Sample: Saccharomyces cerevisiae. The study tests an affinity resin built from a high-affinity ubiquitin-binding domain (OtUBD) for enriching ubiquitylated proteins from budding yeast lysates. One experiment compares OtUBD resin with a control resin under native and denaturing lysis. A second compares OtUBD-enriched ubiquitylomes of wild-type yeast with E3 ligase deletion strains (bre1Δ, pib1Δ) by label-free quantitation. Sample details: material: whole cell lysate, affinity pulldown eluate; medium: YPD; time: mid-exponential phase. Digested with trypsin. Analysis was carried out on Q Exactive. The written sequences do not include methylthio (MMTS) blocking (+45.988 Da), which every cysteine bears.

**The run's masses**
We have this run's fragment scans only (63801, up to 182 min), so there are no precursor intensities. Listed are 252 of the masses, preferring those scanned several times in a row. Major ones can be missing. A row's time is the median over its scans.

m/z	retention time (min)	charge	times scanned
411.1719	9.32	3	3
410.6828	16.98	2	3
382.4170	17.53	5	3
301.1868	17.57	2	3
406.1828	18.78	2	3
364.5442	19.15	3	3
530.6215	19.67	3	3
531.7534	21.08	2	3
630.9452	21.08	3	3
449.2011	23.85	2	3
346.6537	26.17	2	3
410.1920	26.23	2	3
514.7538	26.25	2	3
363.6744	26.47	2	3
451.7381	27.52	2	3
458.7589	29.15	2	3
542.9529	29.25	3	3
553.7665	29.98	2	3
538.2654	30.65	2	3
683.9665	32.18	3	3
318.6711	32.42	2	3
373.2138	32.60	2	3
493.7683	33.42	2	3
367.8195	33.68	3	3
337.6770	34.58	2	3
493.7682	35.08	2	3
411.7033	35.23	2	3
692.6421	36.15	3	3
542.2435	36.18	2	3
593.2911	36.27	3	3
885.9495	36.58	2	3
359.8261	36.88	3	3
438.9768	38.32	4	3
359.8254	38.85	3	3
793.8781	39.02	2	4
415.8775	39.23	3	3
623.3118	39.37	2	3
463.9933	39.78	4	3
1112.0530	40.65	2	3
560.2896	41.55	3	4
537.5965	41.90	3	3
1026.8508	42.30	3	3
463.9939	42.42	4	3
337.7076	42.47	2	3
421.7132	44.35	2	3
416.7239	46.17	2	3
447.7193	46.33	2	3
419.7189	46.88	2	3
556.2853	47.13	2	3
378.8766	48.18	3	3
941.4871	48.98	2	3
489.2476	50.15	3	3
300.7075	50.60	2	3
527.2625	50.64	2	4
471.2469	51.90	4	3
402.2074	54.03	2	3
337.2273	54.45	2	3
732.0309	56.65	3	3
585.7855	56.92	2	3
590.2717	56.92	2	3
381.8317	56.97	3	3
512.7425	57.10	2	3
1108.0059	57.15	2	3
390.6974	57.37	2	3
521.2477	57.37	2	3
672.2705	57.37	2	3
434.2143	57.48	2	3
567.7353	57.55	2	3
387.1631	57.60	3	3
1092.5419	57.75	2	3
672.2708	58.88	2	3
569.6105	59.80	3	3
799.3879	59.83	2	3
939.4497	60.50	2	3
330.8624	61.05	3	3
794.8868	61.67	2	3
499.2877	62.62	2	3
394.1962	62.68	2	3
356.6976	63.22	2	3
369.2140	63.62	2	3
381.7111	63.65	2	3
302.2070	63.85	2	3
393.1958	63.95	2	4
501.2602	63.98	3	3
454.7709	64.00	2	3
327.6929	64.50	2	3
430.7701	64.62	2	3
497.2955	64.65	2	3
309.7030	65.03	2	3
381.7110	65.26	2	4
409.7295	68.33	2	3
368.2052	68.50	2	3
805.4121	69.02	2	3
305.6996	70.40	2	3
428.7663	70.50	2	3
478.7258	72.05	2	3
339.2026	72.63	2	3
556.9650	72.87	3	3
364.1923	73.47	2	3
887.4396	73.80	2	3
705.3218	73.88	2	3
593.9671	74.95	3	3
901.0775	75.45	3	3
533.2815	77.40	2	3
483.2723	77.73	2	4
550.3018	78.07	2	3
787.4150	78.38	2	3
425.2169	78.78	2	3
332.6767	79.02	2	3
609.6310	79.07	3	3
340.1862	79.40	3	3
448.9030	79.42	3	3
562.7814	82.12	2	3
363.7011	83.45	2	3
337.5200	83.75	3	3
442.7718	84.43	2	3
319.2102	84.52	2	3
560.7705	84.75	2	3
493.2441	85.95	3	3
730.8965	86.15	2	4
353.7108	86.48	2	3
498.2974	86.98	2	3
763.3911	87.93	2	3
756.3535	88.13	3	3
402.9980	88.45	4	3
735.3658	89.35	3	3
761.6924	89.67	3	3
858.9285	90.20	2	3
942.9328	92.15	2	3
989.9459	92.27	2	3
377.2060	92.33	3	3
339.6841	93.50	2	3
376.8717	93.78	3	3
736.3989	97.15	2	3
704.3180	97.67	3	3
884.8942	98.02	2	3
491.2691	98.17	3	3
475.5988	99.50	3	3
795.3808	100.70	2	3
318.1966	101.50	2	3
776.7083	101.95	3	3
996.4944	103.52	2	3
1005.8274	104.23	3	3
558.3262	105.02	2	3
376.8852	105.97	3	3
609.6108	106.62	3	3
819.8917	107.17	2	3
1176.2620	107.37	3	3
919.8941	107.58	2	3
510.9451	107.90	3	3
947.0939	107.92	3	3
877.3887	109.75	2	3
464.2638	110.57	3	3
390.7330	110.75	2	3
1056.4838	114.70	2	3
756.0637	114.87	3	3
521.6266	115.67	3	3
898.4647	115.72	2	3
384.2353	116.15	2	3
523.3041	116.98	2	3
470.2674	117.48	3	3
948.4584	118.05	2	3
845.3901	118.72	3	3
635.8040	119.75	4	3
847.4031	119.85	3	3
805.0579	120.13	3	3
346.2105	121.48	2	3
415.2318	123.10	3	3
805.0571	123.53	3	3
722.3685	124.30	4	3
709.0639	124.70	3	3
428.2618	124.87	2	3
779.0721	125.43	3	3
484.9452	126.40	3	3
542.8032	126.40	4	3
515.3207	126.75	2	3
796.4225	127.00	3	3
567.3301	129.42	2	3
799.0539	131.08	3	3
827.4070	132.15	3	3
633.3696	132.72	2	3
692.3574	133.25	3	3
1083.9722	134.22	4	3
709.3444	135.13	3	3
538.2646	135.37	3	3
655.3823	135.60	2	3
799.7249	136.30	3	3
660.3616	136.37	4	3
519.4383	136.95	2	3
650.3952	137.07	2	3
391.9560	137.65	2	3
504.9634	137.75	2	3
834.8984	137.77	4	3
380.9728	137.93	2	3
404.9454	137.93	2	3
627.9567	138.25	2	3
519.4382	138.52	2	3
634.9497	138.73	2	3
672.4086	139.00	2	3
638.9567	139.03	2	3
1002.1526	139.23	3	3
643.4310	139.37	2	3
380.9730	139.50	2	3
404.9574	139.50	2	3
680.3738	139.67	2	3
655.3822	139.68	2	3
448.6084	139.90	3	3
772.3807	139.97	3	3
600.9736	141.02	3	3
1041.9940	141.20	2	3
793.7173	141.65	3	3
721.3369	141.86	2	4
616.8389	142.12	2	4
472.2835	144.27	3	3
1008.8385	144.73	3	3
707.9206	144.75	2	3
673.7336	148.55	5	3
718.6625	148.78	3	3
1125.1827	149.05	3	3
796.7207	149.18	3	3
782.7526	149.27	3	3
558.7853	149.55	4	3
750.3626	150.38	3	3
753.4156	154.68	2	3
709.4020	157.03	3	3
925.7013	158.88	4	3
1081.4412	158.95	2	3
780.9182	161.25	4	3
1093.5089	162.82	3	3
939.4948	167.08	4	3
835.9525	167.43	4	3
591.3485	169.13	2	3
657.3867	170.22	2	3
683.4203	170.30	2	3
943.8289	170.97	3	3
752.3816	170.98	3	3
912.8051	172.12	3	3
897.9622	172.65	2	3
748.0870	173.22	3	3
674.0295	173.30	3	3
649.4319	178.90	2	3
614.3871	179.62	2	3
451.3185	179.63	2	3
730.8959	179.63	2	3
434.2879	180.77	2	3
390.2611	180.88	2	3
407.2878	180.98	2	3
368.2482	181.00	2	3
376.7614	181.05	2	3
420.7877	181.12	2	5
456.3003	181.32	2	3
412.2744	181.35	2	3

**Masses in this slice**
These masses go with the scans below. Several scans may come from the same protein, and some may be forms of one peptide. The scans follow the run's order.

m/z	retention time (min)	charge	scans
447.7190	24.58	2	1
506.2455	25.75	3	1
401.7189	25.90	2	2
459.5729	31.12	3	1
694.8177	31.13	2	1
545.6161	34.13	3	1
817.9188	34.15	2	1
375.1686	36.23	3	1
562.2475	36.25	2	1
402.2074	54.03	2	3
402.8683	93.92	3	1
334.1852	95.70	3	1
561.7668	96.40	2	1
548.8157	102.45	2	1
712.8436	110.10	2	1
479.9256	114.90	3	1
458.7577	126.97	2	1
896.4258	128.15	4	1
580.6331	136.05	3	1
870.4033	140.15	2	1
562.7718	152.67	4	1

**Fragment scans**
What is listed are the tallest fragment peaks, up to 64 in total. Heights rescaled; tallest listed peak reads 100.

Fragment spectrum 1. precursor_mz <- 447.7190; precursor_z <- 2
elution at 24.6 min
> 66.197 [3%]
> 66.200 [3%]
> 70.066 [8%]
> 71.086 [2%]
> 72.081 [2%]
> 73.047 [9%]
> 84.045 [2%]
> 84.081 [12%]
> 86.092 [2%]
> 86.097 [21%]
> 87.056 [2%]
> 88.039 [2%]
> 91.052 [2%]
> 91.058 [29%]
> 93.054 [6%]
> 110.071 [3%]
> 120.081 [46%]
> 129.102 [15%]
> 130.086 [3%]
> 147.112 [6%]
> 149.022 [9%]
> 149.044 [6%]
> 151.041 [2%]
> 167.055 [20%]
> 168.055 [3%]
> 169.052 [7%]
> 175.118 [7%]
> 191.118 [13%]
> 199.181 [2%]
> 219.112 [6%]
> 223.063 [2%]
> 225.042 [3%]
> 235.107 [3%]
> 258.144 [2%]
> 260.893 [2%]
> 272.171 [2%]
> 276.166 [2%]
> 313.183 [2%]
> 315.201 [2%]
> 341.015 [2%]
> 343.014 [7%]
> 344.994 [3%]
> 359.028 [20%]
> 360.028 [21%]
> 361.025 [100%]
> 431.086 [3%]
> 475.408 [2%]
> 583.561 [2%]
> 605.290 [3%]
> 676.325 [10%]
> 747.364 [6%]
Peak labels: y_1 +K = 147.11; y_5 = 605.29; y_6 +A = 676.33; y_7 +A = 747.36; b_2 +FA = 219.11; y_1-H2O = 129.10; y_1-NH3 = 130.09; y_2-NH3 = 258.14; a_2 = 191.12; immonium Q-NH3 = 84.05; immonium K-NH3 = 84.08; immonium N = 87.06; immonium D = 88.04; immonium F = 120.08
Peptide matches:
- FAANDTQK 98%

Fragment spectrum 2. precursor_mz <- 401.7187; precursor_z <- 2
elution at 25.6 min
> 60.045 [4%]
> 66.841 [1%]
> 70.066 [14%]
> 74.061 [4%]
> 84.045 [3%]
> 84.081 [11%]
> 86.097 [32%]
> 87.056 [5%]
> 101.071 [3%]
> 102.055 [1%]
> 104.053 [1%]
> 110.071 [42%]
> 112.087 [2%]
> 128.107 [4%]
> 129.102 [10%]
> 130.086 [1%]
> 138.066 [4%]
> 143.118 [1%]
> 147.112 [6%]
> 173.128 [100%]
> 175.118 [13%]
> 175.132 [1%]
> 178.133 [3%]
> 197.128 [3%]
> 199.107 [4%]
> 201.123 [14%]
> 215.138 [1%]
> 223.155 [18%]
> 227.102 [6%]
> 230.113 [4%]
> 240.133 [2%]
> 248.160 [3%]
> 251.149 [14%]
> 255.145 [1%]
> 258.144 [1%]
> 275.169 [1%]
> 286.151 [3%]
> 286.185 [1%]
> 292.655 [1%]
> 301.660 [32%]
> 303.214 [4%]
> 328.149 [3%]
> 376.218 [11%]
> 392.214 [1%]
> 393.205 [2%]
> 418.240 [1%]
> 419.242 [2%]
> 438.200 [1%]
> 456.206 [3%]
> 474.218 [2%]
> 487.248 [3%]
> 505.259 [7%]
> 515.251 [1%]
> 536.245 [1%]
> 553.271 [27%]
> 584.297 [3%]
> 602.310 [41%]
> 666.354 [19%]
Peak labels: y_1 +K = 147.11; y_2 +Q = 275.17; y_3 +T = 376.22; y_4 +E = 505.26; y_5 +P = 602.31; y_5 2+ = 301.66; b_2 +SI = 201.12; y_1-H2O = 129.10; y_1-NH3 = 130.09; y_2-NH3 = 258.14; y_4-H2O = 487.25; y_5-H2O = 584.30; y_5-H2O 2+ = 292.66; a_1 = 60.05; a_2 = 173.13; precursor-NH3 2+ = 393.21; int. PE-CO = 199.11; int. PE = 227.10; int. TQ = 230.11; int. PET = 328.15; int. PETQ = 456.21; immonium P = 70.07; immonium T = 74.06; immonium E-H2O = 84.05; immonium K-NH3 = 84.08; immonium L/I = 86.10; immonium Q = 101.07; immonium E = 102.06
Peptide matches:
- SIPETQK 99%

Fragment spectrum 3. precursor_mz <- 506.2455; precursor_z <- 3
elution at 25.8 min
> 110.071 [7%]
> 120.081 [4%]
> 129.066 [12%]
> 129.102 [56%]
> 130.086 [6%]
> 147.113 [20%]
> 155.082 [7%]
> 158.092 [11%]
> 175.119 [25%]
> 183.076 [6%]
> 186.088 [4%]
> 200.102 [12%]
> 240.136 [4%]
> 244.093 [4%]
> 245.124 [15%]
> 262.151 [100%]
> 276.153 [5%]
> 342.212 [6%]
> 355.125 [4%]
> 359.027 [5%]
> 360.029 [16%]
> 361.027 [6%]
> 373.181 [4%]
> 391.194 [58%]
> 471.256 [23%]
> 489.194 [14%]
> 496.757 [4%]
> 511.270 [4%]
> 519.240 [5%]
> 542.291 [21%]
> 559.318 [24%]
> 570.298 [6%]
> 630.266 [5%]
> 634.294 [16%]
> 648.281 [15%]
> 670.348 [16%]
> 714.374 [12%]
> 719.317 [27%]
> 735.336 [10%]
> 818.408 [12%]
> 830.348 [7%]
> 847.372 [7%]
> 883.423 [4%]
Peak labels: y_1 +K = 147.11; y_2 +E = 276.15; y_4 +NE = 519.24; y_5 +E = 648.28; y_6 +A = 719.32; y_7 +Q = 847.37; b_4 = 342.21; b_5 +E = 471.26; b_6 +A = 542.29; b_7 +Q = 670.35; y_1-H2O = 129.10; y_1-NH3 = 130.09; y_5-H2O = 630.27; y_7-NH3 = 830.35; b_8-NH3 2+ = 391.19
Peptide matches:
- KGGVEAQQAENEEK 99%

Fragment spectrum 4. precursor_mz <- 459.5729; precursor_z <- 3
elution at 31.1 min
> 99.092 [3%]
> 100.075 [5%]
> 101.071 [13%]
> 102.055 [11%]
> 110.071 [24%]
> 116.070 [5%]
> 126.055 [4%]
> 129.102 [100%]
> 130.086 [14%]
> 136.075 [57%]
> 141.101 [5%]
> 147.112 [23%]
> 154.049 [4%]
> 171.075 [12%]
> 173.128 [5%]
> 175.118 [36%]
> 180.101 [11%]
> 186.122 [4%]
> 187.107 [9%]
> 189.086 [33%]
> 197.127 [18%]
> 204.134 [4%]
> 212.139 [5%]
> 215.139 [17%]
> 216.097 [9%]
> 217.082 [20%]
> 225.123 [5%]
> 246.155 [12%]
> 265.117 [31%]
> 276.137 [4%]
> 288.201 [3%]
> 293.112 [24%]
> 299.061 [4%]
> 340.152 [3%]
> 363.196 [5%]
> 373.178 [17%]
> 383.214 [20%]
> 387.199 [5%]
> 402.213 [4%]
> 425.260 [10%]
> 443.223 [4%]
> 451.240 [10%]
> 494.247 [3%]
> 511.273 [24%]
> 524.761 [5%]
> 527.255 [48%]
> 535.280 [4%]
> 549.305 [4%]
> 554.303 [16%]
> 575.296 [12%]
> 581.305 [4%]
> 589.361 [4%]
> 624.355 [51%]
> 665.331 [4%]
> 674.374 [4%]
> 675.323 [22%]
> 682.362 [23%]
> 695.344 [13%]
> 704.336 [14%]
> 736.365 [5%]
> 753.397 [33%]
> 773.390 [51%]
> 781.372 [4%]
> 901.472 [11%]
Peak labels: y_1 +R = 175.12; y_2 +I = 288.20; y_3 +H = 425.26; y_4 +E = 554.30; y_5 +Q = 682.36; y_6 +A = 753.40; b_3 +RSE = 373.18; b_5 +PG = 527.26; b_7 +PA = 695.34; y_5-NH3 = 665.33; y_6-NH3 = 736.37; y_9-NH3 2+ = 494.25; immonium Q = 101.07; immonium E = 102.06; immonium H = 110.07
Peptide matches:
- RSEPGPAQEHIR 99%

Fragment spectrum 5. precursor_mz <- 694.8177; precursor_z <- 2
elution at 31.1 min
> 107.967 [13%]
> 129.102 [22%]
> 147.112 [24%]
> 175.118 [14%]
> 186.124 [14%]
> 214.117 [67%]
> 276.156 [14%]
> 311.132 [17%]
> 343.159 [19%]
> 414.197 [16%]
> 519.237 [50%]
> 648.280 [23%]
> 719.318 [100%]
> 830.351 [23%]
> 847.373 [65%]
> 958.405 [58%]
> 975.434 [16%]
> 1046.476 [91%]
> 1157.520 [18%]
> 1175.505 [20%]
Against scan 3, the neutral mass is about 128.09 Da lighter. Shared peaks include scan 3's y_1, y_2, y_4, y_5, y_6 and y_7. Moved by the same mass: that scan's b_4 to 214.12 (b_3 here), b_5 to 343.16 (b_4 here), b_6 to 414.20 (b_5 here).
Peak labels: y_1 +K = 147.11; y_2 +E = 276.16; y_4 +NE = 519.24; y_5 +E = 648.28; y_6 +A = 719.32; y_7 +Q = 847.37; y_8 +Q = 975.43; y_9 +A = 1046.48; y_10 +E = 1175.51; b_3 +GGV = 214.12; b_4 +E = 343.16; b_5 +A = 414.20; y_1-H2O = 129.10; y_7-NH3 = 830.35; y_8-NH3 = 958.41; a_3 = 186.12
Peptide matches:
- GGVEAQQAENEEK 99%

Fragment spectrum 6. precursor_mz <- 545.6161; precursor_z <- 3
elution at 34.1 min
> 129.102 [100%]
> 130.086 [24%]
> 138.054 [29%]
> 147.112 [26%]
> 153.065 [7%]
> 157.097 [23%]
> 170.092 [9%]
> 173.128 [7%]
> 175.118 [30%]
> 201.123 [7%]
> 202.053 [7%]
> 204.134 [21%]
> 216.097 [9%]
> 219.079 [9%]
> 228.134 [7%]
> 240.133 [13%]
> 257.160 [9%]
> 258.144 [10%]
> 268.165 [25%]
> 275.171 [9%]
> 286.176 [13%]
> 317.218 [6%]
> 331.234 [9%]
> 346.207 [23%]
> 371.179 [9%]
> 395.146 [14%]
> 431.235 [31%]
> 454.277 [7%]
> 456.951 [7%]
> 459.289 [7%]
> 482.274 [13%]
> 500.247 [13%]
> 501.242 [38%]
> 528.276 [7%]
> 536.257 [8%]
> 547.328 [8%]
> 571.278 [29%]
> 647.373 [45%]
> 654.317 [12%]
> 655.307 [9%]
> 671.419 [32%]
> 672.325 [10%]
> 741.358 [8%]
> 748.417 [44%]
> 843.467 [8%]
Peak labels: y_1 +K = 147.11; y_2 +Q = 275.17; y_3 +A = 346.21; y_4 +L = 459.29; y_6 +TS = 647.37; y_7 +T = 748.42; b_2 +KQ = 257.16; b_4 +QD = 500.25; b_5 +A = 571.28; b_6 +T = 672.33; y_1-H2O = 129.10; y_1-NH3 = 130.09; y_2-NH3 = 258.14; b_2-NH3 = 240.13; b_6-H2O = 654.32; b_6-NH3 = 655.31; b_7-H2O = 741.36; b_7-H2O 2+ = 371.18; b_10-H2O 2+ = 536.26
Peptide matches:
- KQQDATSQTTSLAQK 99%

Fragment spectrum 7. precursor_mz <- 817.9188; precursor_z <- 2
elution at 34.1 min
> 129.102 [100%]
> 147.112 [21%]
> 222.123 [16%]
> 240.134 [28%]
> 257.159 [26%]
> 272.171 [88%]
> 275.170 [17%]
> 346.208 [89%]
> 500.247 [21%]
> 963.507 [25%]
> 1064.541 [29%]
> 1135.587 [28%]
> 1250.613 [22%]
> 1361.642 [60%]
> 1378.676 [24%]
The same neutral mass as scan 6, at another charge and at about the same time. Shared peaks include that scan's b_2, b_4, y_1, y_2 and y_3.
Peak labels: y_1 +K = 147.11; y_2 +Q = 275.17; y_3 +A = 346.21; y_9 = 963.51; y_11 +AT = 1135.59; y_12 +D = 1250.61; y_13 +Q = 1378.68; b_2 +KQ = 257.16; b_4 +QD = 500.25; y_1-H2O = 129.10; y_13-NH3 = 1361.64; b_2-NH3 = 240.13
Peptide matches:
- KQQDATSQTTSLAQK 99%

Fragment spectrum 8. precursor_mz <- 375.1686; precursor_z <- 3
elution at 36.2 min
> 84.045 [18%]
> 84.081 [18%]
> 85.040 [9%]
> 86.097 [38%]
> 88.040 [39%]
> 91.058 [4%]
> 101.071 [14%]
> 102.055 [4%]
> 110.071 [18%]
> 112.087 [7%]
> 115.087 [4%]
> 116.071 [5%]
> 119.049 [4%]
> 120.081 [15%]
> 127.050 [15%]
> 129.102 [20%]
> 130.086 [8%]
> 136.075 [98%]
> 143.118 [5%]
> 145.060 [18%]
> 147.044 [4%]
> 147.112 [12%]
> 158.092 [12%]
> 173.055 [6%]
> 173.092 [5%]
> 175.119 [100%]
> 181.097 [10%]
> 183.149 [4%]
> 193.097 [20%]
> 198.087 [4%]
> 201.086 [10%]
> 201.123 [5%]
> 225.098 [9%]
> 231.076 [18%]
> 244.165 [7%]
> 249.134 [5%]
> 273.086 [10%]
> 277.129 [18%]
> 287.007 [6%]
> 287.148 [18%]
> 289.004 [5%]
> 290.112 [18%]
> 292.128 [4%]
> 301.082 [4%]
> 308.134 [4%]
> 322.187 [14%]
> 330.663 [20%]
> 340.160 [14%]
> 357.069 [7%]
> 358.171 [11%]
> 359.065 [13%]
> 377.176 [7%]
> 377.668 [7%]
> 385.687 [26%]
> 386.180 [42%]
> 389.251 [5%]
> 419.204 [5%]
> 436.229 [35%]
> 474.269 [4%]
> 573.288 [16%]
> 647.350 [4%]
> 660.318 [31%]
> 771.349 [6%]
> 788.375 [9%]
Peak labels: y_1 +R = 175.12; y_2 +F = 322.19; y_3 +N = 436.23; y_4 +H = 573.29; y_4 2+ = 287.15; y_5 +S = 660.32; y_5 2+ = 330.66; y_6 +Q = 788.38; b_2 +DG = 173.06; y_1-NH3 = 158.09; y_3-NH3 = 419.20; y_6-NH3 = 771.35; y_6-H2O 2+ = 385.69; y_6-NH3 2+ = 386.18; a_1 = 88.04; a_2 = 145.06; int. SH = 225.10; int. YQ = 292.13; immonium Q-NH3 = 84.05; immonium Q = 101.07; immonium H = 110.07; immonium R-NH3 = 112.09; immonium F = 120.08; immonium Y = 136.08
Peptide matches:
- DGYQSHNFR 99%

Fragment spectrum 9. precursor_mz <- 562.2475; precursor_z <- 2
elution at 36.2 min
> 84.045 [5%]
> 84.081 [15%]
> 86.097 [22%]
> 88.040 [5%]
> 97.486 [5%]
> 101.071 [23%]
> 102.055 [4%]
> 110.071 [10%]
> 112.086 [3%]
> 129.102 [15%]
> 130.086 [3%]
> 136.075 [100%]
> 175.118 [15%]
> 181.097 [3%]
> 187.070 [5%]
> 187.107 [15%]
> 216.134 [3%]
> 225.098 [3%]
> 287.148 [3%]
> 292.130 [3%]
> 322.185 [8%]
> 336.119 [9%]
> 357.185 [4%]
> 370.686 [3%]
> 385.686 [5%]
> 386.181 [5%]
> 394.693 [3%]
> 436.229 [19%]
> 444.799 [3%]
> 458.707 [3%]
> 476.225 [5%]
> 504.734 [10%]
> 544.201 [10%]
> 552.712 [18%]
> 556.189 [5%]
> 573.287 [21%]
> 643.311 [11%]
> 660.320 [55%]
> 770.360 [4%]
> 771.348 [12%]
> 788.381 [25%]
Same neutral mass as scan 8, at another charge and at about the same time. Shared peaks include that scan's y_1, y_2, y_3, y_4, y_4 2+, y_5 and y_6.
Peak labels: y_1 +R = 175.12; y_2 +F = 322.19; y_3 +N = 436.23; y_4 +H = 573.29; y_4 2+ = 287.15; y_5 +S = 660.32; y_6 +Q = 788.38; y_6 2+ = 394.69; y_7 2+ +Y = 476.23; y_8 2+ +G = 504.73; b_3 +DGY = 336.12; y_6-NH3 = 771.35; y_6-H2O 2+ = 385.69; y_6-NH3 2+ = 386.18; a_1 = 88.04; int. SH = 225.10; int. YQ = 292.13; immonium Q-NH3 = 84.05; immonium Q = 101.07; immonium H = 110.07; immonium R-NH3 = 112.09; immonium Y = 136.08
Peptide matches:
- DGYQSHNFR 99%

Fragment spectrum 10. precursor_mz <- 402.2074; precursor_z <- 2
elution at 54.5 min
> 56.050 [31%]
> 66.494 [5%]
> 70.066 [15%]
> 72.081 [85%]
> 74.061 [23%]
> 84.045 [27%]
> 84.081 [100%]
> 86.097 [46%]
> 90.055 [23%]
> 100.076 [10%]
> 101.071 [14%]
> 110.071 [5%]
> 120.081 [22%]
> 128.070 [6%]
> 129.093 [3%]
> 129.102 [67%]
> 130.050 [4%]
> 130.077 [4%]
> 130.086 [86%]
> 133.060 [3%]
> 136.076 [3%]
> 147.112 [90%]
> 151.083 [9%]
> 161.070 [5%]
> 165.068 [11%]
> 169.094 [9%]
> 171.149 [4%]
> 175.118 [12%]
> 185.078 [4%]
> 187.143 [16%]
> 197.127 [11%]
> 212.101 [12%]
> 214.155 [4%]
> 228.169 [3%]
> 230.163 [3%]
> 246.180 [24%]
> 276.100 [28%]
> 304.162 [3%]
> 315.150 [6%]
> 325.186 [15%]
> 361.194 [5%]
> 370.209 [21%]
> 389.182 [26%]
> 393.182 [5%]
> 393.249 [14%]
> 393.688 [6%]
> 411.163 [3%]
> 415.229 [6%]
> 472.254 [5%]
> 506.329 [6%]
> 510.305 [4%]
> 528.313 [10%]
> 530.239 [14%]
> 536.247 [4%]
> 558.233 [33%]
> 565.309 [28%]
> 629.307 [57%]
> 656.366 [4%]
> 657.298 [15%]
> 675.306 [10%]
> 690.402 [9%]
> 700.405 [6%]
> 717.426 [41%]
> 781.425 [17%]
Peak labels: no assignments
Peptide matches: unassigned

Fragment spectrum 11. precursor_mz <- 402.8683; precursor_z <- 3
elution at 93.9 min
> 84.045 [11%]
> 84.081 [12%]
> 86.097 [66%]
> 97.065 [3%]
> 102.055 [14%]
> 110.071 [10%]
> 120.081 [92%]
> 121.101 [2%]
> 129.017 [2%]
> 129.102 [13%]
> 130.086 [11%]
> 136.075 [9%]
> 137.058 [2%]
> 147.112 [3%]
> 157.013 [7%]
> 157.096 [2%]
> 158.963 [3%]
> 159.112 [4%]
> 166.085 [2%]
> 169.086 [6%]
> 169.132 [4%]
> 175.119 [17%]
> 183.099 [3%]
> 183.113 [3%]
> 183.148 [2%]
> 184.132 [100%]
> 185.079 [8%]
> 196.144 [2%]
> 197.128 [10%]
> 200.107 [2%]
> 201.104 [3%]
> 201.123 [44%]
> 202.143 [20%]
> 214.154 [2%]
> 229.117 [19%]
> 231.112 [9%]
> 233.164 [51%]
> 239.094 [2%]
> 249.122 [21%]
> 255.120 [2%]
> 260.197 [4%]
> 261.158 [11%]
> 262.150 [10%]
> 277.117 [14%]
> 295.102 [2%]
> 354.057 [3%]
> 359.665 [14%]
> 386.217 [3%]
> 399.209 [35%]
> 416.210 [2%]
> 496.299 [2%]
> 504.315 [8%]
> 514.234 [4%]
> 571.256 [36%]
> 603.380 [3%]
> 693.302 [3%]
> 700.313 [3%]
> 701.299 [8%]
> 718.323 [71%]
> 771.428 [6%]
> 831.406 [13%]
Peak labels: y_1 +R = 175.12; y_2 +S = 262.15; y_3 +H = 399.21; y_3 2+ = 200.11; y_4 +D = 514.23; y_5 +G = 571.26; y_6 +F = 718.32; y_6 2+ = 359.67; y_7 +I = 831.41; y_7 2+ = 416.21; b_2 +VE = 229.12; y_6-H2O = 700.31; y_6-NH3 = 701.30; a_2 = 201.12; int. FI-CO = 233.16; int. EF-CO = 249.12; int. FI = 261.16; int. EF = 277.12; immonium E-H2O = 84.05; immonium L/I = 86.10; immonium E = 102.06; immonium H = 110.07; immonium F = 120.08
Peptide matches:
- VEFIFGDHSR 99%

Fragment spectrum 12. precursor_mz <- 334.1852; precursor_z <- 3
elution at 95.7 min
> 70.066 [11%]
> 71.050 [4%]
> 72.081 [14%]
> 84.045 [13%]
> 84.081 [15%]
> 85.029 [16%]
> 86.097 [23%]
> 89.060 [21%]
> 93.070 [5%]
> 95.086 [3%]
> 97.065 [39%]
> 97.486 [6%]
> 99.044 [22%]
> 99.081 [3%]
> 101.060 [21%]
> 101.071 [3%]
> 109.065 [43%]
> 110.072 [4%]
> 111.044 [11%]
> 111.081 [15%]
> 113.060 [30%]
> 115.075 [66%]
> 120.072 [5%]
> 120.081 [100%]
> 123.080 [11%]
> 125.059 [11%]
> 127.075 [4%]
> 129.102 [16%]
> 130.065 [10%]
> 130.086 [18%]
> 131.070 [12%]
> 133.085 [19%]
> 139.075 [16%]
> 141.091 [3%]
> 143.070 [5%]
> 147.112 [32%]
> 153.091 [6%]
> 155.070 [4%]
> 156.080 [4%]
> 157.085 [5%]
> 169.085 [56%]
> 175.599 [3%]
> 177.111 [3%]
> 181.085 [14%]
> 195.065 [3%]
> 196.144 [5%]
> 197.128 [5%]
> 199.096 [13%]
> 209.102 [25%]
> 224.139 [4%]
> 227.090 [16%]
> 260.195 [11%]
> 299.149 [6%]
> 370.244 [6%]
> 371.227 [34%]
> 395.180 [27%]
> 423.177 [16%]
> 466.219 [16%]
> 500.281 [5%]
Peak labels: y_1 +K = 147.11; y_2 +L = 260.20; b_2 +AH = 209.10; b_3 +W = 395.18; b_4 +A = 466.22; y_1-H2O = 129.10; y_1-NH3 = 130.09; y_3-H2O = 370.24; y_3-NH3 = 371.23; immonium Q-NH3 = 84.05; immonium K-NH3 = 84.08; immonium L/I = 86.10; immonium Q = 101.07; immonium H = 110.07; immonium F = 120.08
Peptide matches:
- AHWAFQLK 90%

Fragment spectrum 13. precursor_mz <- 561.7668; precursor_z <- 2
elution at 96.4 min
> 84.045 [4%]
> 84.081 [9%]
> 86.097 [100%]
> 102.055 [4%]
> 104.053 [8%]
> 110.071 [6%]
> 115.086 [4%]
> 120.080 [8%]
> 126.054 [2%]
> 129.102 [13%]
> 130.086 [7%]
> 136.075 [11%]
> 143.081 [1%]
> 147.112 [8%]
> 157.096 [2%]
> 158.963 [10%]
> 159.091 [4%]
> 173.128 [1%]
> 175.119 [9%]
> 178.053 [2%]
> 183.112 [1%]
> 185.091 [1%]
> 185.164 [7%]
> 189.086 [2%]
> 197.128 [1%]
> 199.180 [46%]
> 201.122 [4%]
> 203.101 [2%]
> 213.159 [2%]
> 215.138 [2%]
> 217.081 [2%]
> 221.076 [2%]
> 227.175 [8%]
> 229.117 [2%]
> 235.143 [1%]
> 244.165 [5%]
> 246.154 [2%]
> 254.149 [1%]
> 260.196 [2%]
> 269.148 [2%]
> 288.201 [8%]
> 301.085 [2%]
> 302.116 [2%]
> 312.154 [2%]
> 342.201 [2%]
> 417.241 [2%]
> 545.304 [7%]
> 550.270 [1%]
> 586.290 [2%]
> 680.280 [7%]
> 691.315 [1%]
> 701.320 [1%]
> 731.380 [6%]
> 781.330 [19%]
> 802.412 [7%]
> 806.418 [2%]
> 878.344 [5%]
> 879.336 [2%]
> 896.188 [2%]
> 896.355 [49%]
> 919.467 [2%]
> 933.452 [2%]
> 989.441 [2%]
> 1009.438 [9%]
Peak labels: y_1 +R = 175.12; y_2 +I = 288.20; y_3 +E = 417.24; y_5 +CN = 680.28; y_6 +T = 781.33; y_7 +D = 896.36; y_8 +L = 1009.44; b_2 +LL = 227.18; b_3 +D = 342.20; y_7-H2O = 878.34; y_7-NH3 = 879.34; a_2 = 199.18; int. DT-CO = 189.09; int. LD-CO = 201.12; int. DT = 217.08; int. LD = 229.12; immonium E-H2O = 84.05; immonium L/I = 86.10; immonium E = 102.06
Peptide matches:
- LLDTCNEIR 99%

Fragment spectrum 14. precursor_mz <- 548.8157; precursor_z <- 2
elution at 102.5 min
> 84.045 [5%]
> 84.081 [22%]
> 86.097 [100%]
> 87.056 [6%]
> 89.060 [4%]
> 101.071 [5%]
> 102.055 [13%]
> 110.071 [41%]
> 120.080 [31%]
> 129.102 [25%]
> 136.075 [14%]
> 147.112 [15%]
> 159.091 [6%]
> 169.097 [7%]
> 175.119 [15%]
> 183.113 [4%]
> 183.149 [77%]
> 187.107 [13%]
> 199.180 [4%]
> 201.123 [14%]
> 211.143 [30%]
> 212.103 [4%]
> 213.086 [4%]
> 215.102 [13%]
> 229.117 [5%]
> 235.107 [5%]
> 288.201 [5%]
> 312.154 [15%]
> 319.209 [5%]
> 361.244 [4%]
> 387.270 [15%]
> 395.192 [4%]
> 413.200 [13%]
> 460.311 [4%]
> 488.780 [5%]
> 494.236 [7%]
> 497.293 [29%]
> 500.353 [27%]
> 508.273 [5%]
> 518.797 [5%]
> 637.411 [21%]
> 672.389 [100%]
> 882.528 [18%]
Peak labels: y_1 +K = 147.11; y_3 +TI = 361.24; y_4 +V = 460.31; y_6 +PD = 672.39; y_8 +PI = 882.53; b_2 +VD = 215.10; b_3 +P = 312.15; y_1-H2O = 129.10; a_2 = 187.11; int. PDVT = 413.20; immonium K-NH3 = 84.08; immonium L/I = 86.10
Peptide matches:
- VDPIPDVTIK 99%

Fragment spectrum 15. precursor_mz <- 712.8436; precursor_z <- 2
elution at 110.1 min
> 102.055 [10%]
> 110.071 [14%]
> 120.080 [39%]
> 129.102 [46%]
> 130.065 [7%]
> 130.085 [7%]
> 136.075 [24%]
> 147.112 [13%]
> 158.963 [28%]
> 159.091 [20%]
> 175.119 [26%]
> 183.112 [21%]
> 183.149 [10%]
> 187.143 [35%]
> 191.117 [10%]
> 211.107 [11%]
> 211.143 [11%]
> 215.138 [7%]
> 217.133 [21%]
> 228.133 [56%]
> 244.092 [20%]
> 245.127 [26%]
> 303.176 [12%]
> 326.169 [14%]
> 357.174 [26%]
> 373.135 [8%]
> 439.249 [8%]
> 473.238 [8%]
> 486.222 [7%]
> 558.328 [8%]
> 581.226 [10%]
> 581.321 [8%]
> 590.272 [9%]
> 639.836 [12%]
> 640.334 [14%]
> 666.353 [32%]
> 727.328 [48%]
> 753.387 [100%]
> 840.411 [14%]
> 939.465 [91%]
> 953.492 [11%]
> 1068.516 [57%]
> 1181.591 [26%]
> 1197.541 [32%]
Peak labels: y_1 +R = 175.12; y_2 +Q = 303.18; y_5 +SYL = 666.35; y_6 +S = 753.39; y_7 +W = 939.47; y_8 +E = 1068.52; y_9 +E = 1197.54; b_2 +LN = 228.13; b_3 +E = 357.17; b_4 +E = 486.22; y_9-H2O 2+ = 590.27; b_2-NH3 = 211.11; int. NE = 244.09; int. NEE = 373.14; immonium E = 102.06; immonium Y = 136.08; immonium W = 159.09
Peptide matches:
- LNEEWSSYLQR 99%

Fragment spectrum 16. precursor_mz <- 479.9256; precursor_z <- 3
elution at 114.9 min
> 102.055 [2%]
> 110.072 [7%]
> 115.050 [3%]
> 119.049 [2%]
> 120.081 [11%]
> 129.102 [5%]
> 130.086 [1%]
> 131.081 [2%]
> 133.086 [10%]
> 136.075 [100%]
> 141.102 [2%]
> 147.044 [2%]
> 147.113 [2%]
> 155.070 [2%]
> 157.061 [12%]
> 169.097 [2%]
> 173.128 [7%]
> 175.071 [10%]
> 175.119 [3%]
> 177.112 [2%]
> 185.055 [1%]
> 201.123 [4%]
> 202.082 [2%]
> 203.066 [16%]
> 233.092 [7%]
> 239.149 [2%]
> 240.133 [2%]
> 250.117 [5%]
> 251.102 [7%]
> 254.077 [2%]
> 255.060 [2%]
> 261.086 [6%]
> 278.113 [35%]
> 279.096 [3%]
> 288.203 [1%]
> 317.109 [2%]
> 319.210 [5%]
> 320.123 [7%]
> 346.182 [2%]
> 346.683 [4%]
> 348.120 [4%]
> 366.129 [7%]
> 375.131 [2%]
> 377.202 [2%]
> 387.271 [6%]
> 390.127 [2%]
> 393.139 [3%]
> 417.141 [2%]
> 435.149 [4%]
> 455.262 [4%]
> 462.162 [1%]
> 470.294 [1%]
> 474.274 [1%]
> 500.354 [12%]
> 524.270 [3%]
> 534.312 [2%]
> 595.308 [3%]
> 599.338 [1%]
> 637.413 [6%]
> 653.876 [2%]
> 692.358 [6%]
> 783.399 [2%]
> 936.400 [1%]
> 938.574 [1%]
Peak labels: y_1 +K = 147.11; y_3 +TE = 377.20; y_4 +F = 524.27; y_5 +A = 595.31; y_6 +P = 692.36; y_6 2+ = 346.68; b_4 = 470.29; b_5 +E = 599.34; y_1-H2O = 129.10; y_1-NH3 = 130.09; immonium E = 102.06; immonium F = 120.08
Peptide matches:
- IKDLEFPAFTEK 90%

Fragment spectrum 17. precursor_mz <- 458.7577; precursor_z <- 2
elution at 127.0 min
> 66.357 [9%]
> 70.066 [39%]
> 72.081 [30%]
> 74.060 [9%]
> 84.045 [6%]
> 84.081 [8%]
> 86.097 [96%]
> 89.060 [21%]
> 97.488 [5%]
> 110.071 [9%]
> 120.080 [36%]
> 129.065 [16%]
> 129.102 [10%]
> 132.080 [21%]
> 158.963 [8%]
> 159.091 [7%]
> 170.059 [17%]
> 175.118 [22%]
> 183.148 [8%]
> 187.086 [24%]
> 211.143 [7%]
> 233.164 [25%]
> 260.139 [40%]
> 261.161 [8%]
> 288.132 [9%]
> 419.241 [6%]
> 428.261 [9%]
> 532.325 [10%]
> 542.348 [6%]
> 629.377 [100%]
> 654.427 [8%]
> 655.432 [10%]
Peak labels: y_1 +R = 175.12; y_3 +ML = 419.24; y_4 +L = 532.33; y_5 +P = 629.38; b_2 +TW = 288.13; a_1 = 74.06; a_2 = 260.14; int. PL-CO = 183.15; int. PL = 211.14; immonium P = 70.07; immonium L/I = 86.10; immonium W = 159.09
Peptide matches:
- TWPLMLR 98%

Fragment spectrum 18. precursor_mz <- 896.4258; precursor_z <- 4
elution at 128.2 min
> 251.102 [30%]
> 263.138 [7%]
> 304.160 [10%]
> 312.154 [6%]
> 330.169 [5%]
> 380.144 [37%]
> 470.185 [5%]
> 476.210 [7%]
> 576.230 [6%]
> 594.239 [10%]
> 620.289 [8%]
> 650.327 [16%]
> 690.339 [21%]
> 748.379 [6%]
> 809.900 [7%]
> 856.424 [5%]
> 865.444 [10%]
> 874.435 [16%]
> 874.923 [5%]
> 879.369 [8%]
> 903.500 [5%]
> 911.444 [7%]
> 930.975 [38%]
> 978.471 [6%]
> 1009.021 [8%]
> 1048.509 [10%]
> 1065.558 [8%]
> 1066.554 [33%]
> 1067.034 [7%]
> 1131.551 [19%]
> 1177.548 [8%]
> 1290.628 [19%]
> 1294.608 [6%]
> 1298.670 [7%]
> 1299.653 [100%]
Peak labels: y_5 = 620.29; y_6 +K = 748.38; y_7 +Y = 911.44; y_8 +H = 1048.51; y_9 +E = 1177.55; y_10 +I = 1290.63; y_13 2+ +TNI = 809.90; y_14 2+ +E = 874.44; y_15 2+ +I = 930.98; y_17 2+ +GV = 1009.02; b_2 +VY = 263.14; b_5 +DDT = 594.24; b_8 +IGD = 879.37; y_22-NH3 2+ = 1294.61; b_5-H2O = 576.23
Peptide matches:
- VYDDTIGDVDTQEDGVIETNIIEHYKSEQEK 90%

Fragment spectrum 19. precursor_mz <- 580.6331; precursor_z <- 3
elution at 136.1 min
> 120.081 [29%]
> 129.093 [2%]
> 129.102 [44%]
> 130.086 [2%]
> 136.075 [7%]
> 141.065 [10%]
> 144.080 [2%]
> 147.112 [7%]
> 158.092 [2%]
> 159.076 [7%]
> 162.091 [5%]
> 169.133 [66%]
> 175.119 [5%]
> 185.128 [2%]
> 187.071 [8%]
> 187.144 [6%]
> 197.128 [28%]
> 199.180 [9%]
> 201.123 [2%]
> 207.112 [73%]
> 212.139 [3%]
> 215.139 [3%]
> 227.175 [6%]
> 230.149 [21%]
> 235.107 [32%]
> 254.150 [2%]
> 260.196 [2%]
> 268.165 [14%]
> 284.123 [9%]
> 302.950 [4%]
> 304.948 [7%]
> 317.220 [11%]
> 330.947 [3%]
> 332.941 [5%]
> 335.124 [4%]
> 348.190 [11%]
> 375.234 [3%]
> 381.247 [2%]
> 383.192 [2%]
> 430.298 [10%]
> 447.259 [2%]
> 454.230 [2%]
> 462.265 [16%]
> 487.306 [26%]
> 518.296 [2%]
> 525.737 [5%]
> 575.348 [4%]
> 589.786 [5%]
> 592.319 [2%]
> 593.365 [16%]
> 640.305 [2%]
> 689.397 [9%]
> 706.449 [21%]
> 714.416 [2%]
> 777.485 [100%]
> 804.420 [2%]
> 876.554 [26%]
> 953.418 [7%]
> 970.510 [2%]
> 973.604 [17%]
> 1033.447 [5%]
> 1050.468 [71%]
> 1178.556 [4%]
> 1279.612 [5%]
Peak labels: y_1 +R = 175.12; y_3 +SL = 375.23; y_4 +S = 462.27; y_5 +L = 575.35; y_6 +N = 689.40; y_7 +D = 804.42; y_8 +C = 953.42; y_9 +P = 1050.47; y_9 2+ = 525.74; y_10 +K = 1178.56; y_10 2+ = 589.79; y_11 +T = 1279.61; y_11 2+ = 640.31; b_2 +SF = 235.11; b_3 +L = 348.19; y_1-NH3 = 158.09; y_9-NH3 = 1033.45; a_2 = 207.11; immonium F = 120.08
Peptide matches:
- SFLITKPCDNLSSLR 99%

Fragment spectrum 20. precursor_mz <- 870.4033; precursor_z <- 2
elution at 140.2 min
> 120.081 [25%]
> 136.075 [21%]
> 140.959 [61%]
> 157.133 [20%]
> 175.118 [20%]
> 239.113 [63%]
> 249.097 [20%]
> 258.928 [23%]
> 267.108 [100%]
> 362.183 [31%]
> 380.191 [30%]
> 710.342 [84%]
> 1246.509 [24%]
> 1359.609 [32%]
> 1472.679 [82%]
Peak labels: y_1 +R = 175.12; y_4 +WYW = 710.34; y_8 = 1246.51; y_9 +L = 1359.61; y_10 +L = 1472.68; b_2 +HE = 267.11; b_3 +L = 380.19; b_2-H2O = 249.10; b_3-H2O = 362.18; a_2 = 239.11; immonium Y = 136.08
Peptide matches:
- HELLEEYDWYWR as its M+1 isotope 85%

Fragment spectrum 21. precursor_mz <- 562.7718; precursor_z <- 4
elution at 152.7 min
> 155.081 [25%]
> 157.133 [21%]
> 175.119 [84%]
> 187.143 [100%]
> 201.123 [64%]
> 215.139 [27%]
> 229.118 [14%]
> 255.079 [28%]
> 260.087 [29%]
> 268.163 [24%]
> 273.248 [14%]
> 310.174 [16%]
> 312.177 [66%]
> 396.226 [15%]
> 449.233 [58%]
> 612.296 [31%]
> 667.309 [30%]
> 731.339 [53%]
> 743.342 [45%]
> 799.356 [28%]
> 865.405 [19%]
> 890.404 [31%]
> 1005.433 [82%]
Peak labels: y_1 +R = 175.12; y_2 +H = 312.18; y_3 +H = 449.23; y_4 +Y = 612.30; y_5 +M = 743.34; y_6 +F = 890.40; y_7 +D = 1005.43; y_11 2+ = 667.31; y_13 2+ +GA = 731.34; b_3 +GSD = 260.09; int. PG = 155.08; int. DI-CO = 201.12; int. DI = 229.12; int. PGL = 268.16; int. PGLGA = 396.23
Peptide matches:
- GSDIFPGLGAGSALDFMYHHR 99%

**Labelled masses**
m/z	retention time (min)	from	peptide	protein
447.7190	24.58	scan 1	FAANDTQK	YOL057W
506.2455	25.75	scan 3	KGGVEAQQAENEEK	SER1
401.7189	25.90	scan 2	SIPETQK	ADH1 (or a close relative)
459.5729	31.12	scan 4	RSEPGPAQEHIR	PMT5
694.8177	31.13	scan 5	GGVEAQQAENEEK	SER1
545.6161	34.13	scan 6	KQQDATSQTTSLAQK	EMC4
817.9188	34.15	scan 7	KQQDATSQTTSLAQK	EMC4
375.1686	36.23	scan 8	DGYQSHNFR	MUP1
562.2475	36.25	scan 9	DGYQSHNFR	MUP1
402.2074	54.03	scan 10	unassigned	-
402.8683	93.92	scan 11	VEFIFGDHSR	YOL057W
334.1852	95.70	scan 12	AHWAFQLK	ECM14
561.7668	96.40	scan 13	LLDTCNEIR	TSC10
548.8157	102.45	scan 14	VDPIPDVTIK	PMT5
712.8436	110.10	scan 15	LNEEWSSYLQR	DBF2
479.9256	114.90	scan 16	IKDLEFPAFTEK	DBF2
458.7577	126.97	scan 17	TWPLMLR	PMT5
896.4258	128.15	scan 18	VYDDTIGDVDTQEDGVIETNIIEHYKSEQEK	MUP1
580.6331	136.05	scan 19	SFLITKPCDNLSSLR	PMT5
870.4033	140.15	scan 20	HELLEEYDWYWR as its M+1 isotope	KRE2
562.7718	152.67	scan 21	GSDIFPGLGAGSALDFMYHHR	ECM14

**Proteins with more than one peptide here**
- Scans 1 and 11: 2 peptides of Probable dipeptidyl peptidase 3 (YOL057W, Q08225). These scans cover residues 253-262 and 277-284 of its 711 residues.
- Scans 3 and 5: 2 peptides of Phosphoserine aminotransferase (SER1, P33330). These scans cover residues 291-304 of its 395 residues.
- Scans 4, 14, 17 and 19: 4 peptides of Dolichyl-phosphate-mannose--protein mannosyltransferase 5 (PMT5, P52867). These scans cover residues 9-18, 24-38, 447-458 and 559-565 of its 743 residues.
- Scans 8, 9 and 18: 2 peptides of High-affinity methionine permease (MUP1, P50276). These scans cover residues 234-242 and 542-572 of its 574 residues.
- Scans 12 and 21: 2 peptides of Inactive metallocarboxypeptidase ECM14 (ECM14, P38836). These scans cover residues 363-391 of its 430 residues.
- Scans 15 and 16: 2 peptides of Cell cycle protein kinase DBF2 (DBF2, P22204). These scans cover residues 150-160 and 341-352 of its 572 residues.